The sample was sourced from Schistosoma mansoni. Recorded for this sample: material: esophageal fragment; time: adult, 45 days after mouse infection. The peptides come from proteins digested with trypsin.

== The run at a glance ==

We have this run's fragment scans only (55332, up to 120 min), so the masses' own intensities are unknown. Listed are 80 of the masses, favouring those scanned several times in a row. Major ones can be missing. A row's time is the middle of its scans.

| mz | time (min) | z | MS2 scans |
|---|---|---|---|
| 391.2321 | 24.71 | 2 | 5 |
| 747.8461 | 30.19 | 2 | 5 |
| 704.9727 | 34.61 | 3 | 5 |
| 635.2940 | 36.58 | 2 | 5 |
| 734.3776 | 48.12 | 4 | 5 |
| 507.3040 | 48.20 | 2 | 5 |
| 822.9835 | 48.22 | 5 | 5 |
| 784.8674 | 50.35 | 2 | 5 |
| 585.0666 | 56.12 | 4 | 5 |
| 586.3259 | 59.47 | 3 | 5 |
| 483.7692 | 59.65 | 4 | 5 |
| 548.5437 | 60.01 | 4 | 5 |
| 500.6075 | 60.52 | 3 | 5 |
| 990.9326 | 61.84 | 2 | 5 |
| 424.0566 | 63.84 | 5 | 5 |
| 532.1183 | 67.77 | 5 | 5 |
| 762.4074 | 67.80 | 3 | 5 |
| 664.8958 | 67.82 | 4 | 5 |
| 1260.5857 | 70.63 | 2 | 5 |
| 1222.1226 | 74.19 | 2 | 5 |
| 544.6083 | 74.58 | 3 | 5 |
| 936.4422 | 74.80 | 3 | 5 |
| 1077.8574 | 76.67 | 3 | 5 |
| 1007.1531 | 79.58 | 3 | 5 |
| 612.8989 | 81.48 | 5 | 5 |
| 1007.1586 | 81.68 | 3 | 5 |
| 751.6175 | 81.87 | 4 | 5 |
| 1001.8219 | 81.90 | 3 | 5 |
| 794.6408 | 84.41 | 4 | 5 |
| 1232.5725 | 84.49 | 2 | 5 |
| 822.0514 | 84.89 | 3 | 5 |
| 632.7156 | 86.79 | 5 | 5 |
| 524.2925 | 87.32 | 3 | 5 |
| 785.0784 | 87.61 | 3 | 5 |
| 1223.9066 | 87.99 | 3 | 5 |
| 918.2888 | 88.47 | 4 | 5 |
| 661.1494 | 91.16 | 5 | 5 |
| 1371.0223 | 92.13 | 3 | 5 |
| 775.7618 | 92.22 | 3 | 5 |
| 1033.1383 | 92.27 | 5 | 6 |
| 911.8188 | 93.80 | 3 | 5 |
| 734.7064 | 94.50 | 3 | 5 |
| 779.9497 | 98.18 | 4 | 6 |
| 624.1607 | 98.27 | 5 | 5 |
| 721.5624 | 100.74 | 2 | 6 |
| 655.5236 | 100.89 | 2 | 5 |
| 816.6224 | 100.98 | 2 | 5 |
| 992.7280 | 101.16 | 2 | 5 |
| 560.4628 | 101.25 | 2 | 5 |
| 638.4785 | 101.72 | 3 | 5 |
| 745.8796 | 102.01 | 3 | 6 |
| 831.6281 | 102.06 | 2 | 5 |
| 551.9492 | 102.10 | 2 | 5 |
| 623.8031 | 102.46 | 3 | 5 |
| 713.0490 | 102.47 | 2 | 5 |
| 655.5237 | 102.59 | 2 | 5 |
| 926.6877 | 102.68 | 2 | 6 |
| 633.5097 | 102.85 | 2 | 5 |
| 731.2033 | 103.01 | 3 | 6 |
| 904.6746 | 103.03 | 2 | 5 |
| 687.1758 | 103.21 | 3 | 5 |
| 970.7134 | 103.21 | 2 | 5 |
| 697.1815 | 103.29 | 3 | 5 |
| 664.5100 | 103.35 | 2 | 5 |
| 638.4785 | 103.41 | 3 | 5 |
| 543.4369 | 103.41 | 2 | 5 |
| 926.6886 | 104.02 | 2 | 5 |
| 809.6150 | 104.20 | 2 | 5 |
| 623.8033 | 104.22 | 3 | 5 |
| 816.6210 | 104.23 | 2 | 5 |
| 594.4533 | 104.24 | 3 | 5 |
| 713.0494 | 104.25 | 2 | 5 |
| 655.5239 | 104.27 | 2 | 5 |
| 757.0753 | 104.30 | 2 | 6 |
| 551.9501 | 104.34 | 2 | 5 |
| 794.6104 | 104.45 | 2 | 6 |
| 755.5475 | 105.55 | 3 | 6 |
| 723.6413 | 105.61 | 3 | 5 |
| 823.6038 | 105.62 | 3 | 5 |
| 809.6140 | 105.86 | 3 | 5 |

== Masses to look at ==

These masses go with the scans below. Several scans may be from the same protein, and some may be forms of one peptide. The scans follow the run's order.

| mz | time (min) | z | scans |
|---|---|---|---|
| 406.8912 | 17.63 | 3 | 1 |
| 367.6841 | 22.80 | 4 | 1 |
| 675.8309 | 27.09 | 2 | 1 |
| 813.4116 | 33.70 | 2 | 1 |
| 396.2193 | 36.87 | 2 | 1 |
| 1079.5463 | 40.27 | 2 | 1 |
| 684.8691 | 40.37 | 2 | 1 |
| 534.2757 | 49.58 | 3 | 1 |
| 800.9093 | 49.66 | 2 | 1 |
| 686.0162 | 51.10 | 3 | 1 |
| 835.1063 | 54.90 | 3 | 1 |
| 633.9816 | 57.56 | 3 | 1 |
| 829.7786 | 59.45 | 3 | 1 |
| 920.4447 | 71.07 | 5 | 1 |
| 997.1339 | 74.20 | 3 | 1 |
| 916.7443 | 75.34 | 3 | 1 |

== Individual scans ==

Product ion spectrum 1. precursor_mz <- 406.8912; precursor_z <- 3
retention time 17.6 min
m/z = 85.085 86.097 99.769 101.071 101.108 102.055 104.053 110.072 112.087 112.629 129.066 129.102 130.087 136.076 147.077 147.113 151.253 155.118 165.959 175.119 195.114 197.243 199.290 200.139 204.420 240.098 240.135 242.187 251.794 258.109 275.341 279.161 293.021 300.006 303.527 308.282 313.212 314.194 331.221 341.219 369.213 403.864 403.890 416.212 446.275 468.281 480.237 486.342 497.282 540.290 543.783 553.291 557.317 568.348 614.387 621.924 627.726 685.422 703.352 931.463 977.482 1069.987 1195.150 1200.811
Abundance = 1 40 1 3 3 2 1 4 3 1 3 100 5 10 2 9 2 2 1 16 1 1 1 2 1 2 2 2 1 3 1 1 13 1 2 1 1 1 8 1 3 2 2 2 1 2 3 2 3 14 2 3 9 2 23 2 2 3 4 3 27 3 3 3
Peptide: LKEQYPERR
Estimated confidence: 98%
Labelled peaks:
  86.097 imm L/I
  977.482 y7
  175.119 y1
  540.290 y4-NH3
  136.076 imm Y
  557.317 y4
  331.221 y2
  703.352 y5-NH3
  480.237 y7-H2O++
  101.108 imm K
  101.071 imm Q
  112.087 imm R-NH3
  553.291 y8++
  102.055 imm E
  242.187 b2
  416.212 y6-NH3++
  313.212 y2-H2O
  314.194 y2-NH3
  279.161 y4++

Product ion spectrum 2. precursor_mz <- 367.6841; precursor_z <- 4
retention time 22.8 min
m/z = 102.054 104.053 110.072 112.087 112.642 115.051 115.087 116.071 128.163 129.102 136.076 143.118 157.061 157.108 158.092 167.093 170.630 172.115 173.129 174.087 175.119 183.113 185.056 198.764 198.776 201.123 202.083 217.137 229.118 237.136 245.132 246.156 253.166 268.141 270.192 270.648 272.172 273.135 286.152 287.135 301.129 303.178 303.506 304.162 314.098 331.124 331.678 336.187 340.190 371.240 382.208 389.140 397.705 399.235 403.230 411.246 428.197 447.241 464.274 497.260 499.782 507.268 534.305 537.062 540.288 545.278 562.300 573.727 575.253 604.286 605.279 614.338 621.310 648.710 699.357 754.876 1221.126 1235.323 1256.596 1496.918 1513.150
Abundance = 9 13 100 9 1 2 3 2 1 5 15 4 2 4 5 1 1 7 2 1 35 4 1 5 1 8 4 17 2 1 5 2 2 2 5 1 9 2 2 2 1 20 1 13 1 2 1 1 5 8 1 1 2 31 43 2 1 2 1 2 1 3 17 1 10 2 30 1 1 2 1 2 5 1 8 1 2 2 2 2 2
Peptide: MLSNEVDNHRPR
Estimated confidence: 99%
Labelled peaks:
  110.072 imm H
  175.119 y1
  217.137 a2
  104.053 imm M
  272.172 y2
  102.054 imm E
  112.087 imm R-NH3
  158.092 y1-NH3
  245.132 b2
  340.190 y5++
  157.108 y1-H2O
  411.246 y3-NH3
  397.705 y6++
  447.241 y7++
  331.124 int(SNE)
  575.253 b5
  428.197 b4-H2O
  331.678 y5-NH3++

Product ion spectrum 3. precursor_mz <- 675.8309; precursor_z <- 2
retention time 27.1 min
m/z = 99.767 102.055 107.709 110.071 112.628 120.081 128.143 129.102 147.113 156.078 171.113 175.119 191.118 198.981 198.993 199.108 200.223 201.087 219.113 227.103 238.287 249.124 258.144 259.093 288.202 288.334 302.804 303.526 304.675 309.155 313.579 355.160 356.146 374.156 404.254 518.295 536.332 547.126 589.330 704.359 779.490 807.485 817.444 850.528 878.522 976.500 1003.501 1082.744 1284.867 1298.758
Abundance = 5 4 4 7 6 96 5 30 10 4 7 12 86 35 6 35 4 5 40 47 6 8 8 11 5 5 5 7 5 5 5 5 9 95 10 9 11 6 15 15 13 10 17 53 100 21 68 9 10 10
Peptide: AFEGELDANKEK
Estimated confidence: 99%
Labelled peaks:
  120.081 imm F
  191.118 a2
  1003.501 y9
  219.113 b2
  129.102 y1-H2O
  817.444 y7
  704.359 y6
  589.330 y5
  147.113 y1
  404.254 y3
  518.295 y4
  258.144 y2-H2O
  102.055 imm E

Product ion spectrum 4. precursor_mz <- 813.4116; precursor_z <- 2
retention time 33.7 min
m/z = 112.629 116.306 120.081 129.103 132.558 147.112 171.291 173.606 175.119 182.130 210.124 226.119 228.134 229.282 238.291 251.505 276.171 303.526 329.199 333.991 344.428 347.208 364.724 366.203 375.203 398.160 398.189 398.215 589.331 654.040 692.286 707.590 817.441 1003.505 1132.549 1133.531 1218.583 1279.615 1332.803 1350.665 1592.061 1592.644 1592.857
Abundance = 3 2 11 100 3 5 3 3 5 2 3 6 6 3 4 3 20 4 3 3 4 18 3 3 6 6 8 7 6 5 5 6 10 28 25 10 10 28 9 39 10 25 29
Compared with scan 3, this peptide measures about 275.16 Da heavier. Recurring here: scan 3's y1, y5, y7 and y9.
Peptide: FKAFEGELDANKEK
Estimated confidence: 99%
Labelled peaks:
  129.103 y1-H2O
  1350.665 b12
  1003.505 y9
  1279.615 y11
  1132.549 y10
  276.171 b2
  347.208 b3
  120.081 imm F
  817.441 y7
  589.331 y5
  147.112 y1
  329.199 b3-H2O

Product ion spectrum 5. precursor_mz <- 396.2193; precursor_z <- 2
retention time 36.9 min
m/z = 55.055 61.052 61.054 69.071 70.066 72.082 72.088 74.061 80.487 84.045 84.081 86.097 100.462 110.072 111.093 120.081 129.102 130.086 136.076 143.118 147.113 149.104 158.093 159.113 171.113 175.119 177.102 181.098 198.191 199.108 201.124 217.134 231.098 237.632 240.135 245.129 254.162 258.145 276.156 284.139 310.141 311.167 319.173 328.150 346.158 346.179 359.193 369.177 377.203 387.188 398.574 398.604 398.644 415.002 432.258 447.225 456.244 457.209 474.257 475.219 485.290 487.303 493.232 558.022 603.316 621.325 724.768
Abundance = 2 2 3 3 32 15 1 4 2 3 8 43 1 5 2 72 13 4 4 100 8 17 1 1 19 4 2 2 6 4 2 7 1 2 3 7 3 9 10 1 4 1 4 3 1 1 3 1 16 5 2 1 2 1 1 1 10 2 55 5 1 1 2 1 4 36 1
Peptide: GIFPTEK
Estimated confidence: 99%
Labelled peaks:
  143.118 a2
  120.081 imm F
  474.257 y4
  86.097 imm L/I
  621.325 y5
  70.066 imm P
  171.113 b2
  377.203 y3
  129.102 y1-H2O
  456.244 y4-H2O
  276.156 y2
  258.145 y2-H2O
  84.081 imm K-NH3
  147.113 y1
  217.134 int(FP-CO)
  245.129 int(FP)
  475.219 int(FPTE)
  603.316 y5-H2O
  74.061 imm T
  199.108 int(PT)
  130.086 y1-NH3
  310.141 int(PTE-H2O)
  359.193 y3-H2O
  84.045 imm E-H2O
  328.150 int(PTE)
  181.098 int(PT-H2O)
  237.632 y4++
  346.179 int(FPT)
  311.167 y5++
  231.098 int(TE)

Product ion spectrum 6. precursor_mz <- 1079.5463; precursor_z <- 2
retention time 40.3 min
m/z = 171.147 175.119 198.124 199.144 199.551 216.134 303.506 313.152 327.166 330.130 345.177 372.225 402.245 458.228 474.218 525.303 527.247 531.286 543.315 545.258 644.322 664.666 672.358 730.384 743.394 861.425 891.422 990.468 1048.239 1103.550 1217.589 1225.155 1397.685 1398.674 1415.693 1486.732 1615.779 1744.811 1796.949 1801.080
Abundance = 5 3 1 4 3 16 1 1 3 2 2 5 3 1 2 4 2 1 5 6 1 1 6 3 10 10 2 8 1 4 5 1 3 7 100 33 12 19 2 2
Peptide: VVSKEEAPTNLEMAQENLR
Estimated confidence: 99%
Labelled peaks:
  1415.693 y12
  1486.732 y13
  1744.811 y15
  216.134 int(SK)
  1615.779 y14
  861.425 y7
  743.394 b7
  990.468 y8
  1398.674 y12-NH3
  672.358 b6
  1217.589 y10
  171.147 a2
  543.315 b5
  199.144 b2
  525.303 b5-H2O
  1103.550 y9
  175.119 y1
  327.166 int(SKE-H2O)
  402.245 y3
  1397.685 y12-H2O
  730.384 y6
  345.177 int(SKE)
  330.130 int(EEA)
  474.218 int(SKEE)
  531.286 y4
  458.228 int(KEEA)
  198.124 int(SK-H2O)
  313.152 int(PTN)

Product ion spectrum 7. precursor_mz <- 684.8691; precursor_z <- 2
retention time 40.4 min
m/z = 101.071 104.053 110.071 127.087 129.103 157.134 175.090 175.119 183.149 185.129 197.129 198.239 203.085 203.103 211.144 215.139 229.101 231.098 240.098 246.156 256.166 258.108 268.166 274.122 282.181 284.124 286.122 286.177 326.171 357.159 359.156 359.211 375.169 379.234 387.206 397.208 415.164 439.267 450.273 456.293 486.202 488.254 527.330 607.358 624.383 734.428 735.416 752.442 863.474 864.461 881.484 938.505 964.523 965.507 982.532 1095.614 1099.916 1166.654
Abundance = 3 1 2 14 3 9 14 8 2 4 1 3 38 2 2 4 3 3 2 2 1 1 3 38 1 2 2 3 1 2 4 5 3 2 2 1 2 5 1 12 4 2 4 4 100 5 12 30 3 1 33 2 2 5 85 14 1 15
Peptide: AMAITEQPAPIAR
Estimated confidence: 99%
Labelled peaks:
  624.383 y6
  982.532 y9
  274.122 b3
  203.085 b2
  881.484 y8
  752.442 y7
  1166.654 y11
  1095.614 y10
  175.090 a2
  456.293 y4
  735.416 y7-NH3
  157.134 int(AI-CO)
  175.119 y1
  965.507 y9-NH3
  439.267 y4-NH3
  359.211 a4
  607.358 y6-NH3
  527.330 y5
  359.156 int(TEQ)
  185.129 int(AI)
  215.139 int(IT)
  101.071 imm Q
  231.098 int(TE)
  863.474 y8-H2O
  268.166 int(AIT-H2O)
  286.177 int(AIT)
  246.156 y2
  387.206 b4
  488.254 b5
  240.098 int(EQ-H2O)
  964.523 y9-H2O
  379.234 int(PAPI)
  203.103 int(TE-CO)
  211.144 int(PI)
  183.149 int(PI-CO)
  104.053 imm M
  258.108 int(EQ)
  197.129 int(IT-H2O)
  864.461 y8-NH3
  282.181 int(API)
  450.273 int(PAPIA)

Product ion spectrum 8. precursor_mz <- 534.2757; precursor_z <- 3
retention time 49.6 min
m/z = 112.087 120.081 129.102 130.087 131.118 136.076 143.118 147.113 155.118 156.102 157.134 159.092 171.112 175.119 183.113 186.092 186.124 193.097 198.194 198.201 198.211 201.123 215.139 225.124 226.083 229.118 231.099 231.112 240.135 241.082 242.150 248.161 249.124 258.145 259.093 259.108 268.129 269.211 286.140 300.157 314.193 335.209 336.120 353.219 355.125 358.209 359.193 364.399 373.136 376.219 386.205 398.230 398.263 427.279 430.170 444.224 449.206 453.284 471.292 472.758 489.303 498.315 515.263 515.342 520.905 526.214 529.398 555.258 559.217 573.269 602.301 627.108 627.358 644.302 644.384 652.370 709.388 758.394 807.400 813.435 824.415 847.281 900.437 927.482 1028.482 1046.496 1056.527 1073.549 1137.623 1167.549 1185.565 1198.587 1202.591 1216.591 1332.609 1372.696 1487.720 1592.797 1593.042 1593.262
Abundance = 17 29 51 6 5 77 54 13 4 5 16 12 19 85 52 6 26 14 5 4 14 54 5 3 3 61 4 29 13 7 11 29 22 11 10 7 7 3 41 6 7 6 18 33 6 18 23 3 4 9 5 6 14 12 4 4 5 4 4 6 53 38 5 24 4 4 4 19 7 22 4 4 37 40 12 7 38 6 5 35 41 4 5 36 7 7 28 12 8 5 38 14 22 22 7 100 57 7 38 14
Peptide: LDGIEENWEALRR
Estimated confidence: 99%
Labelled peaks:
  1372.696 y11
  175.119 y1
  229.118 b2
  1487.720 y12
  201.123 a2
  286.140 b3
  1185.565 y9-NH3
  498.315 y4-NH3
  627.358 y5-NH3
  927.482 y7-NH3
  813.435 y6-NH3
  1056.527 y8-NH3
  515.342 y4
  1202.591 y9
  112.087 imm R-NH3
  644.384 y5
  427.279 y3-NH3
  159.092 imm W
  1073.549 y8
  258.145 a3
  559.217 int(EENW)
  314.193 y2-NH3
  268.129 b3-H2O
  355.125 int(EEN-H2O)
  300.157 int(GIE)
  472.758 y7++
  373.136 int(EEN)
  430.170 int(ENW)
Likely also present: EFGKEALDGYLQTK, charge 3, m/z 533.61; its peaks: y1 147.113, y2 248.161, y3 376.219, y4 489.303, y5 652.370, y6 709.388, y7 824.415

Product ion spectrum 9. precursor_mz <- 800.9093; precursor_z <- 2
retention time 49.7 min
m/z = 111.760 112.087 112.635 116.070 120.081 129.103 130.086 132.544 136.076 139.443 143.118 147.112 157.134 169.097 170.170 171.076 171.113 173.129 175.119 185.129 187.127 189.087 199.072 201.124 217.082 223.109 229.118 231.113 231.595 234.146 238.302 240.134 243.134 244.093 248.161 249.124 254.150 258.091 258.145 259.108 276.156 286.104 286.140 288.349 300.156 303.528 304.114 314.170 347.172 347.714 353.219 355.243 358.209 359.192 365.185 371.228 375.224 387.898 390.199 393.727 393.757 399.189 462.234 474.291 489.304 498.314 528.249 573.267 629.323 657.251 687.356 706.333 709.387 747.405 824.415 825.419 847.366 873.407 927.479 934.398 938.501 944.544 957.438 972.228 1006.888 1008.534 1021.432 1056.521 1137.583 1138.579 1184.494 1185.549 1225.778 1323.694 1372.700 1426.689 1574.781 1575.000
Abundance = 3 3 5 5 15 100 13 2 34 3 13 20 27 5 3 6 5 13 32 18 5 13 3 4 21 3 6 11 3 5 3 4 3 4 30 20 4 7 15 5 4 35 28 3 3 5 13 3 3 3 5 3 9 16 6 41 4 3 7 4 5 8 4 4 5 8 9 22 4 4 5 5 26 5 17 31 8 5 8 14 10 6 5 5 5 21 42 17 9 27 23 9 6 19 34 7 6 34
Same neutral mass as scan 8, at another charge and at about the same time. Recurring here: scan 8's b2, b3, y1 and y11.
Peptide: LDGIEENWEALRR
Estimated confidence: 90%
Labelled peaks:
  1372.700 y11
  175.119 y1
  286.140 b3
  1056.521 y8-NH3
  258.145 a3
  927.479 y7-NH3
  498.314 y4-NH3
  1426.689 b12
  229.118 b2
  957.438 b8
  201.124 a2
  112.087 imm R-NH3
Likely also present: SESLYSSGDFYMSK, charge 2, m/z 800.85; its peaks: y1 147.112, b2 217.082, y2 234.146, b3 304.114, y3 365.185, y4 528.249, y7 847.366, y8 934.398, y9 1021.432, y10 1184.494

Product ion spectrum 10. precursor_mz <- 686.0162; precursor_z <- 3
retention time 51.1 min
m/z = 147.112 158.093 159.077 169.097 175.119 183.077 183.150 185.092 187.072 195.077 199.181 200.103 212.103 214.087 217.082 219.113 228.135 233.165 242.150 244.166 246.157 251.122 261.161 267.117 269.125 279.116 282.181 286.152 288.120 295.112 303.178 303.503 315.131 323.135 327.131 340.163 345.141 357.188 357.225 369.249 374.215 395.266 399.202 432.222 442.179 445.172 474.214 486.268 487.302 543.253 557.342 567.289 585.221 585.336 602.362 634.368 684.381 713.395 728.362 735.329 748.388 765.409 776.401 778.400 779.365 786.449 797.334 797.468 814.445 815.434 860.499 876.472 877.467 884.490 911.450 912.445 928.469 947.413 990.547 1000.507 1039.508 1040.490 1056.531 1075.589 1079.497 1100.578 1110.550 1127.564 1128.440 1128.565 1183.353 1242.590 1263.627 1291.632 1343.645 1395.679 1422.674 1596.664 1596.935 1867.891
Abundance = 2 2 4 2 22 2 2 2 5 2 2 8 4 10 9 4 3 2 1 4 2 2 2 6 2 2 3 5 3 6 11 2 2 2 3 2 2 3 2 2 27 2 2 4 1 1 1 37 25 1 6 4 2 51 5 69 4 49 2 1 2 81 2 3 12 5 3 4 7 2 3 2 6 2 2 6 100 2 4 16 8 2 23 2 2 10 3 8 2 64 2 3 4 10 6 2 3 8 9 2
Peptide: RVTEVQTDAQYMFLAQR
Estimated confidence: 99%
Labelled peaks:
  928.469 y7
  765.409 y6
  634.368 y5
  1128.565 b10
  585.336 b5
  713.395 b6
  486.268 b4
  374.215 y3
  487.302 y4
  1056.531 y8
  175.119 y1
  1000.507 b9
  303.178 y2
  1100.578 a10
  1291.632 b11
  217.082 int(TD)
  1127.564 y9
  200.103 int(AQ)
  1039.508 y8-NH3
  814.445 b7
  1343.645 y11
  912.445 b8-NH3
  295.112 int(YM)
  557.342 a5
  267.117 int(YM-CO)
  187.072 int(DA)
  286.152 y2-NH3
  786.449 a7
  1263.627 a11
  159.077 int(DA-CO)
  228.135 int(VQ)
  327.131 int(QTD-H2O)
  288.120 int(TDA)
  1242.590 y10
  1110.550 b10-H2O
  357.188 y3-NH3
  1422.674 b12
  357.225 b3
  158.093 y1-NH3
  279.116 int(MF)
  345.141 int(QTD)
  251.122 int(MF-CO)
  748.388 y6-NH3
  233.165 int(FL-CO)
  911.450 b8-H2O
  315.131 int(DAQ)
  261.161 int(FL)
  442.179 int(YMF)

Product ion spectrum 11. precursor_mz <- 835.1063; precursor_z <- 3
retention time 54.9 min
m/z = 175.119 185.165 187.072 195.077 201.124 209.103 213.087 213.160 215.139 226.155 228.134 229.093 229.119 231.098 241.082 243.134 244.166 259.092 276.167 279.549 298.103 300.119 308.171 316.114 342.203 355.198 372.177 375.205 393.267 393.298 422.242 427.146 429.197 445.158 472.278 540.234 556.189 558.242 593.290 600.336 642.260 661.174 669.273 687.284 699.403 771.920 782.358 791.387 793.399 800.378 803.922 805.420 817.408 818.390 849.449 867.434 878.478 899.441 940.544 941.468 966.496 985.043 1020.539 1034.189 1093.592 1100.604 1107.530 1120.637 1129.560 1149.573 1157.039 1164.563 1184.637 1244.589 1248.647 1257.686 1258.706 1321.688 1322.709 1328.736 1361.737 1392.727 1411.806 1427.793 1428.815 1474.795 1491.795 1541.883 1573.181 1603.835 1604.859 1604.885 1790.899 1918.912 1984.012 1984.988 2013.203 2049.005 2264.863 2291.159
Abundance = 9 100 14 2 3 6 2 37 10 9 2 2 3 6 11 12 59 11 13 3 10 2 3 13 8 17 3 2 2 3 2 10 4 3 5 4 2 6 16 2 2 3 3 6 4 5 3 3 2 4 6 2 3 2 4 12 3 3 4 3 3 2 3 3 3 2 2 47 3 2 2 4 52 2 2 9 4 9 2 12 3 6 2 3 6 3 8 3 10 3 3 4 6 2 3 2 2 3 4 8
Peptide: VIEEGEELIVAHPM[+15.9949]LQVQVEPK
Estimated confidence: 99%
Labelled peaks:
  185.165 a2
  244.166 y2
  1184.637 y10
  1120.637 y10-CH4SO
  213.160 b2
  355.198 y3-H2O
  187.072 int(EG)
  316.114 int(EEG)
  243.134 int(IE)
  1328.736 y12-CH4SO
  241.082 int(EE-H2O)
  259.092 int(EE)
  215.139 int(IE-CO)
  298.103 int(EEG-H2O)
  226.155 y2-H2O
  1321.688 y11
  1491.795 y13
  342.203 b3
  2291.159 y20
  231.098 int(EE-CO)
  209.103 int(AH)
  1392.727 y12
  472.278 y4
  429.197 int(IEEG)
  1604.885 y14
  940.544 y8
  699.403 y6
  899.441 b8
  372.177 int(IEE)
  1427.793 y13-CH4SO
  201.124 int(VE-CO)
  308.171 int(VAH)
  445.158 int(EEGE)
  229.119 int(VE)
  228.134 int(QV)
  600.336 y5

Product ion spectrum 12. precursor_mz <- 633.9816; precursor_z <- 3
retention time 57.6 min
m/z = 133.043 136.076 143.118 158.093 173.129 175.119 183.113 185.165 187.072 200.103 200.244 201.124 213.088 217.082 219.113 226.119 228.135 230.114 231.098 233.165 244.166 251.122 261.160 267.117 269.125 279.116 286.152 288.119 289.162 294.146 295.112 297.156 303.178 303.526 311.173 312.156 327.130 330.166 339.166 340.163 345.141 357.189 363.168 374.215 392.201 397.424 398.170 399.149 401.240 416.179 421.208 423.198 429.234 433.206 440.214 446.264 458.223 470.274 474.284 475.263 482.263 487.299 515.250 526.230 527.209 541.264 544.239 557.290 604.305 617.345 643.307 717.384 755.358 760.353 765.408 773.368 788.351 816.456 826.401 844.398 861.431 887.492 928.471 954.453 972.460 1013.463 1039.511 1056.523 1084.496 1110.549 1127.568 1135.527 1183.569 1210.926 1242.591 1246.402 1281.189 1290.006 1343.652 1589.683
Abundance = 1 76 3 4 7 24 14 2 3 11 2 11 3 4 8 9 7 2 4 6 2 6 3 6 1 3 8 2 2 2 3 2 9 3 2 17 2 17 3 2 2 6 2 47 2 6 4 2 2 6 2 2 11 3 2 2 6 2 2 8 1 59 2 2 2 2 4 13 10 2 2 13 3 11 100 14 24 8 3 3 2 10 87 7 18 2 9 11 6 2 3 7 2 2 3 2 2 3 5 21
Compared with scan 10, this peptide measures about 156.10 Da lighter. Shared peaks include that scan's y3, y4, y6, y7, y8, y9, y10 and y11. Shifted by that mass: scan 10's b3 to 201.124 (b2 here), b4 to 330.166 (b3 here), b5 to 429.234 (b4 here), b6 to 557.290 (b5 here), b9 to 844.398 (b8 here).
Peptide: VTEVQTDAQYMFLAQR
Estimated confidence: 99%
Labelled peaks:
  765.408 y6
  928.471 y7
  136.076 imm Y
  487.299 y4
  374.215 y3
  175.119 y1
  972.460 b9
  312.156 b3-H2O
  330.166 b3
  183.113 b2-H2O
  773.368 b7
  557.290 b5
  201.124 b2
  200.103 int(AQ)
  1056.523 y8
  429.234 b4
  1039.511 y8-NH3
  303.178 y2
  286.152 y2-NH3
  228.135 int(VQ)
  173.129 a2
  954.453 b9-H2O
  1135.527 b10
  267.117 int(YM-CO)
  251.122 int(MF-CO)
  357.189 y3-NH3
  416.179 int(QTDA)
  458.223 int(TEVQ)
  233.165 int(FL-CO)
  1343.652 y11
  217.082 int(TD)
  231.098 int(TE)
  158.093 y1-NH3
  1242.591 y10
  1127.568 y9
  187.072 int(DA)
  213.088 int(TE-H2O)
  295.112 int(YM)
  844.398 b8
  261.160 int(FL)
  826.401 b8-H2O
  279.116 int(MF)
  755.358 b7-H2O
  401.240 a4
  1110.549 y9-NH3
  327.130 int(QTD-H2O)
  617.345 y5-NH3
  470.274 y4-NH3
  230.114 int(QT)
  288.119 int(TDA)
  363.168 int(AQY)
  392.201 int(MFL)
  345.141 int(QTD)

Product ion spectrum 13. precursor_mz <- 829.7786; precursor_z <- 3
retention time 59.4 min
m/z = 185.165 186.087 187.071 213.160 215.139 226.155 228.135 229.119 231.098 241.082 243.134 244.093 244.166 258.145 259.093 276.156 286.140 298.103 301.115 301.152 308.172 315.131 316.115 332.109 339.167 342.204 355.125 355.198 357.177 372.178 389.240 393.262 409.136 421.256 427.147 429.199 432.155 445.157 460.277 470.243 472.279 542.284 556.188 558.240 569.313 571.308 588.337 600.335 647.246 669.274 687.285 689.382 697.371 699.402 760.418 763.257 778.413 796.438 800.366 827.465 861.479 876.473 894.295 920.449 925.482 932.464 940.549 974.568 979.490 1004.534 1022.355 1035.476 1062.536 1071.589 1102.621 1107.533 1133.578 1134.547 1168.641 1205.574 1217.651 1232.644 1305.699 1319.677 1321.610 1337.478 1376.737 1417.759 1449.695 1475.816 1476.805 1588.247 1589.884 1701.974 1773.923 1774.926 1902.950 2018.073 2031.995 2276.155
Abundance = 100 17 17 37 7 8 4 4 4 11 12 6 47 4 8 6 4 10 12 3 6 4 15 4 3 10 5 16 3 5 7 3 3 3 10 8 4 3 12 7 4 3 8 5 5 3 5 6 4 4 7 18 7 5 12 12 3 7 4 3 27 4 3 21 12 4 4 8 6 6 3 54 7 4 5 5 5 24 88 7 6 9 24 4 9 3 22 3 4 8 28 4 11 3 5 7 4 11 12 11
Against scan 11, this peptide measures about 15.98 Da lighter. Recurring here: scan 11's b2, b3, y2, y4, y5, y6 and y8. Shifted by that mass: that scan's y10 to 1168.641, y11 to 1305.699, y12 to 1376.737, y13 to 1475.816.
Peptide: VIEEGEELIVAHPMLQVQVEPK
Estimated confidence: 99%
Labelled peaks:
  185.165 a2
  1168.641 y10
  244.166 y2
  213.160 b2
  1305.699 y11
  1376.737 y12
  355.198 y3-H2O
  316.115 int(EEG)
  342.204 b3
  298.103 int(EEG-H2O)
  226.155 y2-H2O
  1475.816 y13
  429.199 int(IEEG)
  697.371 int(PMLQVQ)
  470.243 int(PMLQ)
  600.335 y5
  308.172 int(VAH)
  569.313 int(PMLQV)
  699.402 y6
  372.178 int(IEE)
  940.549 y8
  472.279 y4
  1319.677 b12
  1071.589 y9
  445.157 int(EEGE)
  339.167 int(QVE-H2O)
  827.465 y7
  357.177 int(QVE)
  1701.974 y15
  421.256 int(IVAH)

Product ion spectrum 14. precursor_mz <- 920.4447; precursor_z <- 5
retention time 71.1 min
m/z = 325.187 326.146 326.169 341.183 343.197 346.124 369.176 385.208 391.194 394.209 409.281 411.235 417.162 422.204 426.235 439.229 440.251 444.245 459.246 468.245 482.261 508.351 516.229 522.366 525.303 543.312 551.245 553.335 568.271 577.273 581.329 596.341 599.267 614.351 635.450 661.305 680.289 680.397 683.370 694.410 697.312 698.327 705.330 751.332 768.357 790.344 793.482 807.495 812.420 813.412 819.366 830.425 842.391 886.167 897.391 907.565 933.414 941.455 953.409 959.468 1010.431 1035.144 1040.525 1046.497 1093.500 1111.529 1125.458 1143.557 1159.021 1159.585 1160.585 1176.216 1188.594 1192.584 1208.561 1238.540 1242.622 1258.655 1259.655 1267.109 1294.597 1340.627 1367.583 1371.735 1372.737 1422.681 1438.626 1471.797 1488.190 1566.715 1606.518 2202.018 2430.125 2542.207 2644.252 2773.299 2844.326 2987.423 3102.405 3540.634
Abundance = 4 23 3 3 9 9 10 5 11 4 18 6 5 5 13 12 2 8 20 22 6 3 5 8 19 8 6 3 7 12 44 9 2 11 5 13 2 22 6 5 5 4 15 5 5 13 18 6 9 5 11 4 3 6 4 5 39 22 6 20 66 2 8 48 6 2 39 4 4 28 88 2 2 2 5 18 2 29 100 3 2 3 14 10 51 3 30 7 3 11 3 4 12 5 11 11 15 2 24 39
Peptide: TQITVASEEVPNNLEEAETLLDQHEQLKAEIDGYESDFHR
Estimated confidence: 99%
Labelled peaks:
  1010.431 y8
  3540.634 y30
  1125.458 y9
  1438.626 y12
  3102.405 y26
  326.146 int(PNN)
  941.455 b9-H2O
  959.468 b9
  459.246 y3
  525.303 b5-H2O
  1238.540 y10
  2844.326 y24
  1367.583 y11
  426.235 b4-H2O
  790.344 y6
  661.305 y5
  2430.125 y20
  439.229 int(PNNL)
  2644.252 y22
  614.351 b6
  2773.299 y23
  1566.715 y13
  812.420 b8-H2O
  346.124 int(SEE)
  596.341 b6-H2O
  343.197 b3
  1040.525 b10-H2O
  543.312 b5
  444.245 b4
  568.271 int(PNNLE)
  953.409 y7
  683.370 b7-H2O
  417.162 int(ASEE)
  697.312 int(PNNLEE)
  2202.018 y18
  830.425 b8
  1159.021 y19++
  325.187 b3-H2O
  1422.681 y24++
  326.169 b3-NH3

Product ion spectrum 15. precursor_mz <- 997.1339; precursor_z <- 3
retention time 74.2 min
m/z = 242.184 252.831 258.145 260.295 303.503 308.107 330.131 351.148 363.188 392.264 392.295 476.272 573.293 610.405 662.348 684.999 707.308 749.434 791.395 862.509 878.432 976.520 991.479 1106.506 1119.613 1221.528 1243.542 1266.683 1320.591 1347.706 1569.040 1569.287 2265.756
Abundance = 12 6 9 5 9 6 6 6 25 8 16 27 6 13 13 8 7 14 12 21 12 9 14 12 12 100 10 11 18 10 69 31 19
Peptide: LKEQLHLQEFC[+57.0215]QDVDDAEEWLSEK
Estimated confidence: 99%
Labelled peaks:
  1221.528 y10
  476.272 y4
  363.188 y3
  862.509 b7
  1320.591 y11
  749.434 b6
  991.479 y8
  662.348 y5
  791.395 y6
  1119.613 b9
  1106.506 y9
  242.184 b2
  1266.683 b10
  258.145 y2-H2O
  330.131 int(DVD)
  308.107 int(FC[+57.0215])

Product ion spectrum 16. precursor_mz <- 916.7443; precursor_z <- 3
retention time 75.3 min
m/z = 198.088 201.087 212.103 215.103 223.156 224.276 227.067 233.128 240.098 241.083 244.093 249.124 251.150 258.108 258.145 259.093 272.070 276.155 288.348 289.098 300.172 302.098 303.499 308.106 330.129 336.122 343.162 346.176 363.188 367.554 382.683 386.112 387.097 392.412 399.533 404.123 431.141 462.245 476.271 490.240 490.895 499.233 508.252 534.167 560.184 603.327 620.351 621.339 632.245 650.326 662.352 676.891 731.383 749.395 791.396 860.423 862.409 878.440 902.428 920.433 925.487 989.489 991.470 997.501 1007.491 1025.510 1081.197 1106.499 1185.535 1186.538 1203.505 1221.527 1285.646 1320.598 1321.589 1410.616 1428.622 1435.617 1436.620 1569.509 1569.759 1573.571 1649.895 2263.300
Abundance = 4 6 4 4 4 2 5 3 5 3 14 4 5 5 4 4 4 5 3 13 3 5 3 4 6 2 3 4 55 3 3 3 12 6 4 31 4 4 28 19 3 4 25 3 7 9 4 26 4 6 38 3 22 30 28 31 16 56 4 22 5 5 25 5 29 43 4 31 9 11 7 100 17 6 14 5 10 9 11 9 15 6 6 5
Relative to scan 15, the neutral mass is about 241.17 Da lighter. Recurring here: scan 15's y3, y4, y5, y6, y8, y9, y10 and y11. Moved by the same mass: that scan's b7 to 621.339 (b5 here), b9 to 878.440 (b7 here), b10 to 1025.510 (b8 here).
Peptide: EQLHLQEFC[+57.0215]QDVDDAEEWLSEK
Estimated confidence: 99%
Labelled peaks:
  1221.527 y10
  878.440 b7
  363.188 y3
  1025.510 b8
  662.352 y5
  404.123 int(C[+57.0215]QD)
  1106.499 y9
  860.423 b7-H2O
  749.395 b6
  1007.491 b8-H2O
  476.271 y4
  791.396 y6
  621.339 b5
  991.470 y8
  508.252 b4
  731.383 b6-H2O
  920.433 y7
  490.240 b4-H2O
  244.093 int(QD)
  289.098 int(C[+57.0215]Q)
  1186.538 b9 M+1
  1436.620 y12 M+1
  1428.622 b11
  1185.535 b9
  1435.617 y12
  603.327 b5-H2O
  1320.598 y11
  201.087 int(AE)
  330.129 int(DVD)
  258.108 b2
  276.155 y2
  302.098 int(DDA)
  240.098 b2-H2O
  251.150 int(LH)
  1410.616 b11-H2O
  902.428 y7-H2O
  215.103 int(DV)
  223.156 int(LH-CO)
  258.145 y2-H2O
  259.093 int(EE)
  431.141 int(DDAE)
  308.106 int(FC[+57.0215])
  241.083 b2-NH3
  343.162 int(QDV)
  300.172 int(WL)

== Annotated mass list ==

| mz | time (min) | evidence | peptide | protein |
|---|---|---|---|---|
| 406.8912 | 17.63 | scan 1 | LKEQYPERR | Spectrin beta chain (A0A3Q0KNV9) |
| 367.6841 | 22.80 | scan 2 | MLSNEVDNHRPR | Spectrin beta chain (A0A3Q0KNV9) |
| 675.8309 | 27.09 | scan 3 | AFEGELDANKEK | Spectrin beta chain (A0A3Q0KNV9) |
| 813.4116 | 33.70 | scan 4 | FKAFEGELDANKEK | Spectrin beta chain (A0A3Q0KNV9) |
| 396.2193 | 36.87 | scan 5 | GIFPTEK | Spectrin beta chain (A0A3Q0KNV9) |
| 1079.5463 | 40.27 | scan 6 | VVSKEEAPTNLEMAQENLR | Spectrin beta chain (A0A3Q0KNV9) |
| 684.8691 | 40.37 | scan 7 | AMAITEQPAPIAR | Spectrin beta chain (A0A3Q0KNV9) |
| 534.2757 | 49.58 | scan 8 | LDGIEENWEALRR | Spectrin beta chain (A0A3Q0KNV9) |
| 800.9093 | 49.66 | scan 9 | LDGIEENWEALRR | Spectrin beta chain (A0A3Q0KNV9) |
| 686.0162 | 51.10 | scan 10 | RVTEVQTDAQYMFLAQR | Spectrin beta chain (A0A3Q0KNV9) |
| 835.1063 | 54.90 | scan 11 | VIEEGEELIVAHPM[+15.9949]LQVQVEPK | Spectrin beta chain (A0A3Q0KNV9) |
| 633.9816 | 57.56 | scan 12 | VTEVQTDAQYMFLAQR | Spectrin beta chain (A0A3Q0KNV9) |
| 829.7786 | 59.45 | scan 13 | VIEEGEELIVAHPMLQVQVEPK | Spectrin beta chain (A0A3Q0KNV9) |
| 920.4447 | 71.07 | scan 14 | TQITVASEEVPNNLEEAETLLDQHEQLKAEIDGYESDFHR | Spectrin beta chain (A0A3Q0KNV9) |
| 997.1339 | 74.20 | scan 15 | LKEQLHLQEFC[+57.0215]QDVDDAEEWLSEK | Spectrin beta chain (A0A3Q0KNV9) |
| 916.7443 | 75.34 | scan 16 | EQLHLQEFC[+57.0215]QDVDDAEEWLSEK | Spectrin beta chain (A0A3Q0KNV9) |

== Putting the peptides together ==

- Scans 1, 2, 3, 4, 5, 6, 7, 8, 9, 10, 11, 12, 13, 14, 15 and 16: 14 peptides of Spectrin beta chain (A0A3Q0KNV9). These scans cover residues 1086-1125, 1132-1161, 1196-1214, 1244-1250, 1276-1312, 1321-1334, 1338-1359, 1455-1463 and 1540-1551 of its 2340 residues.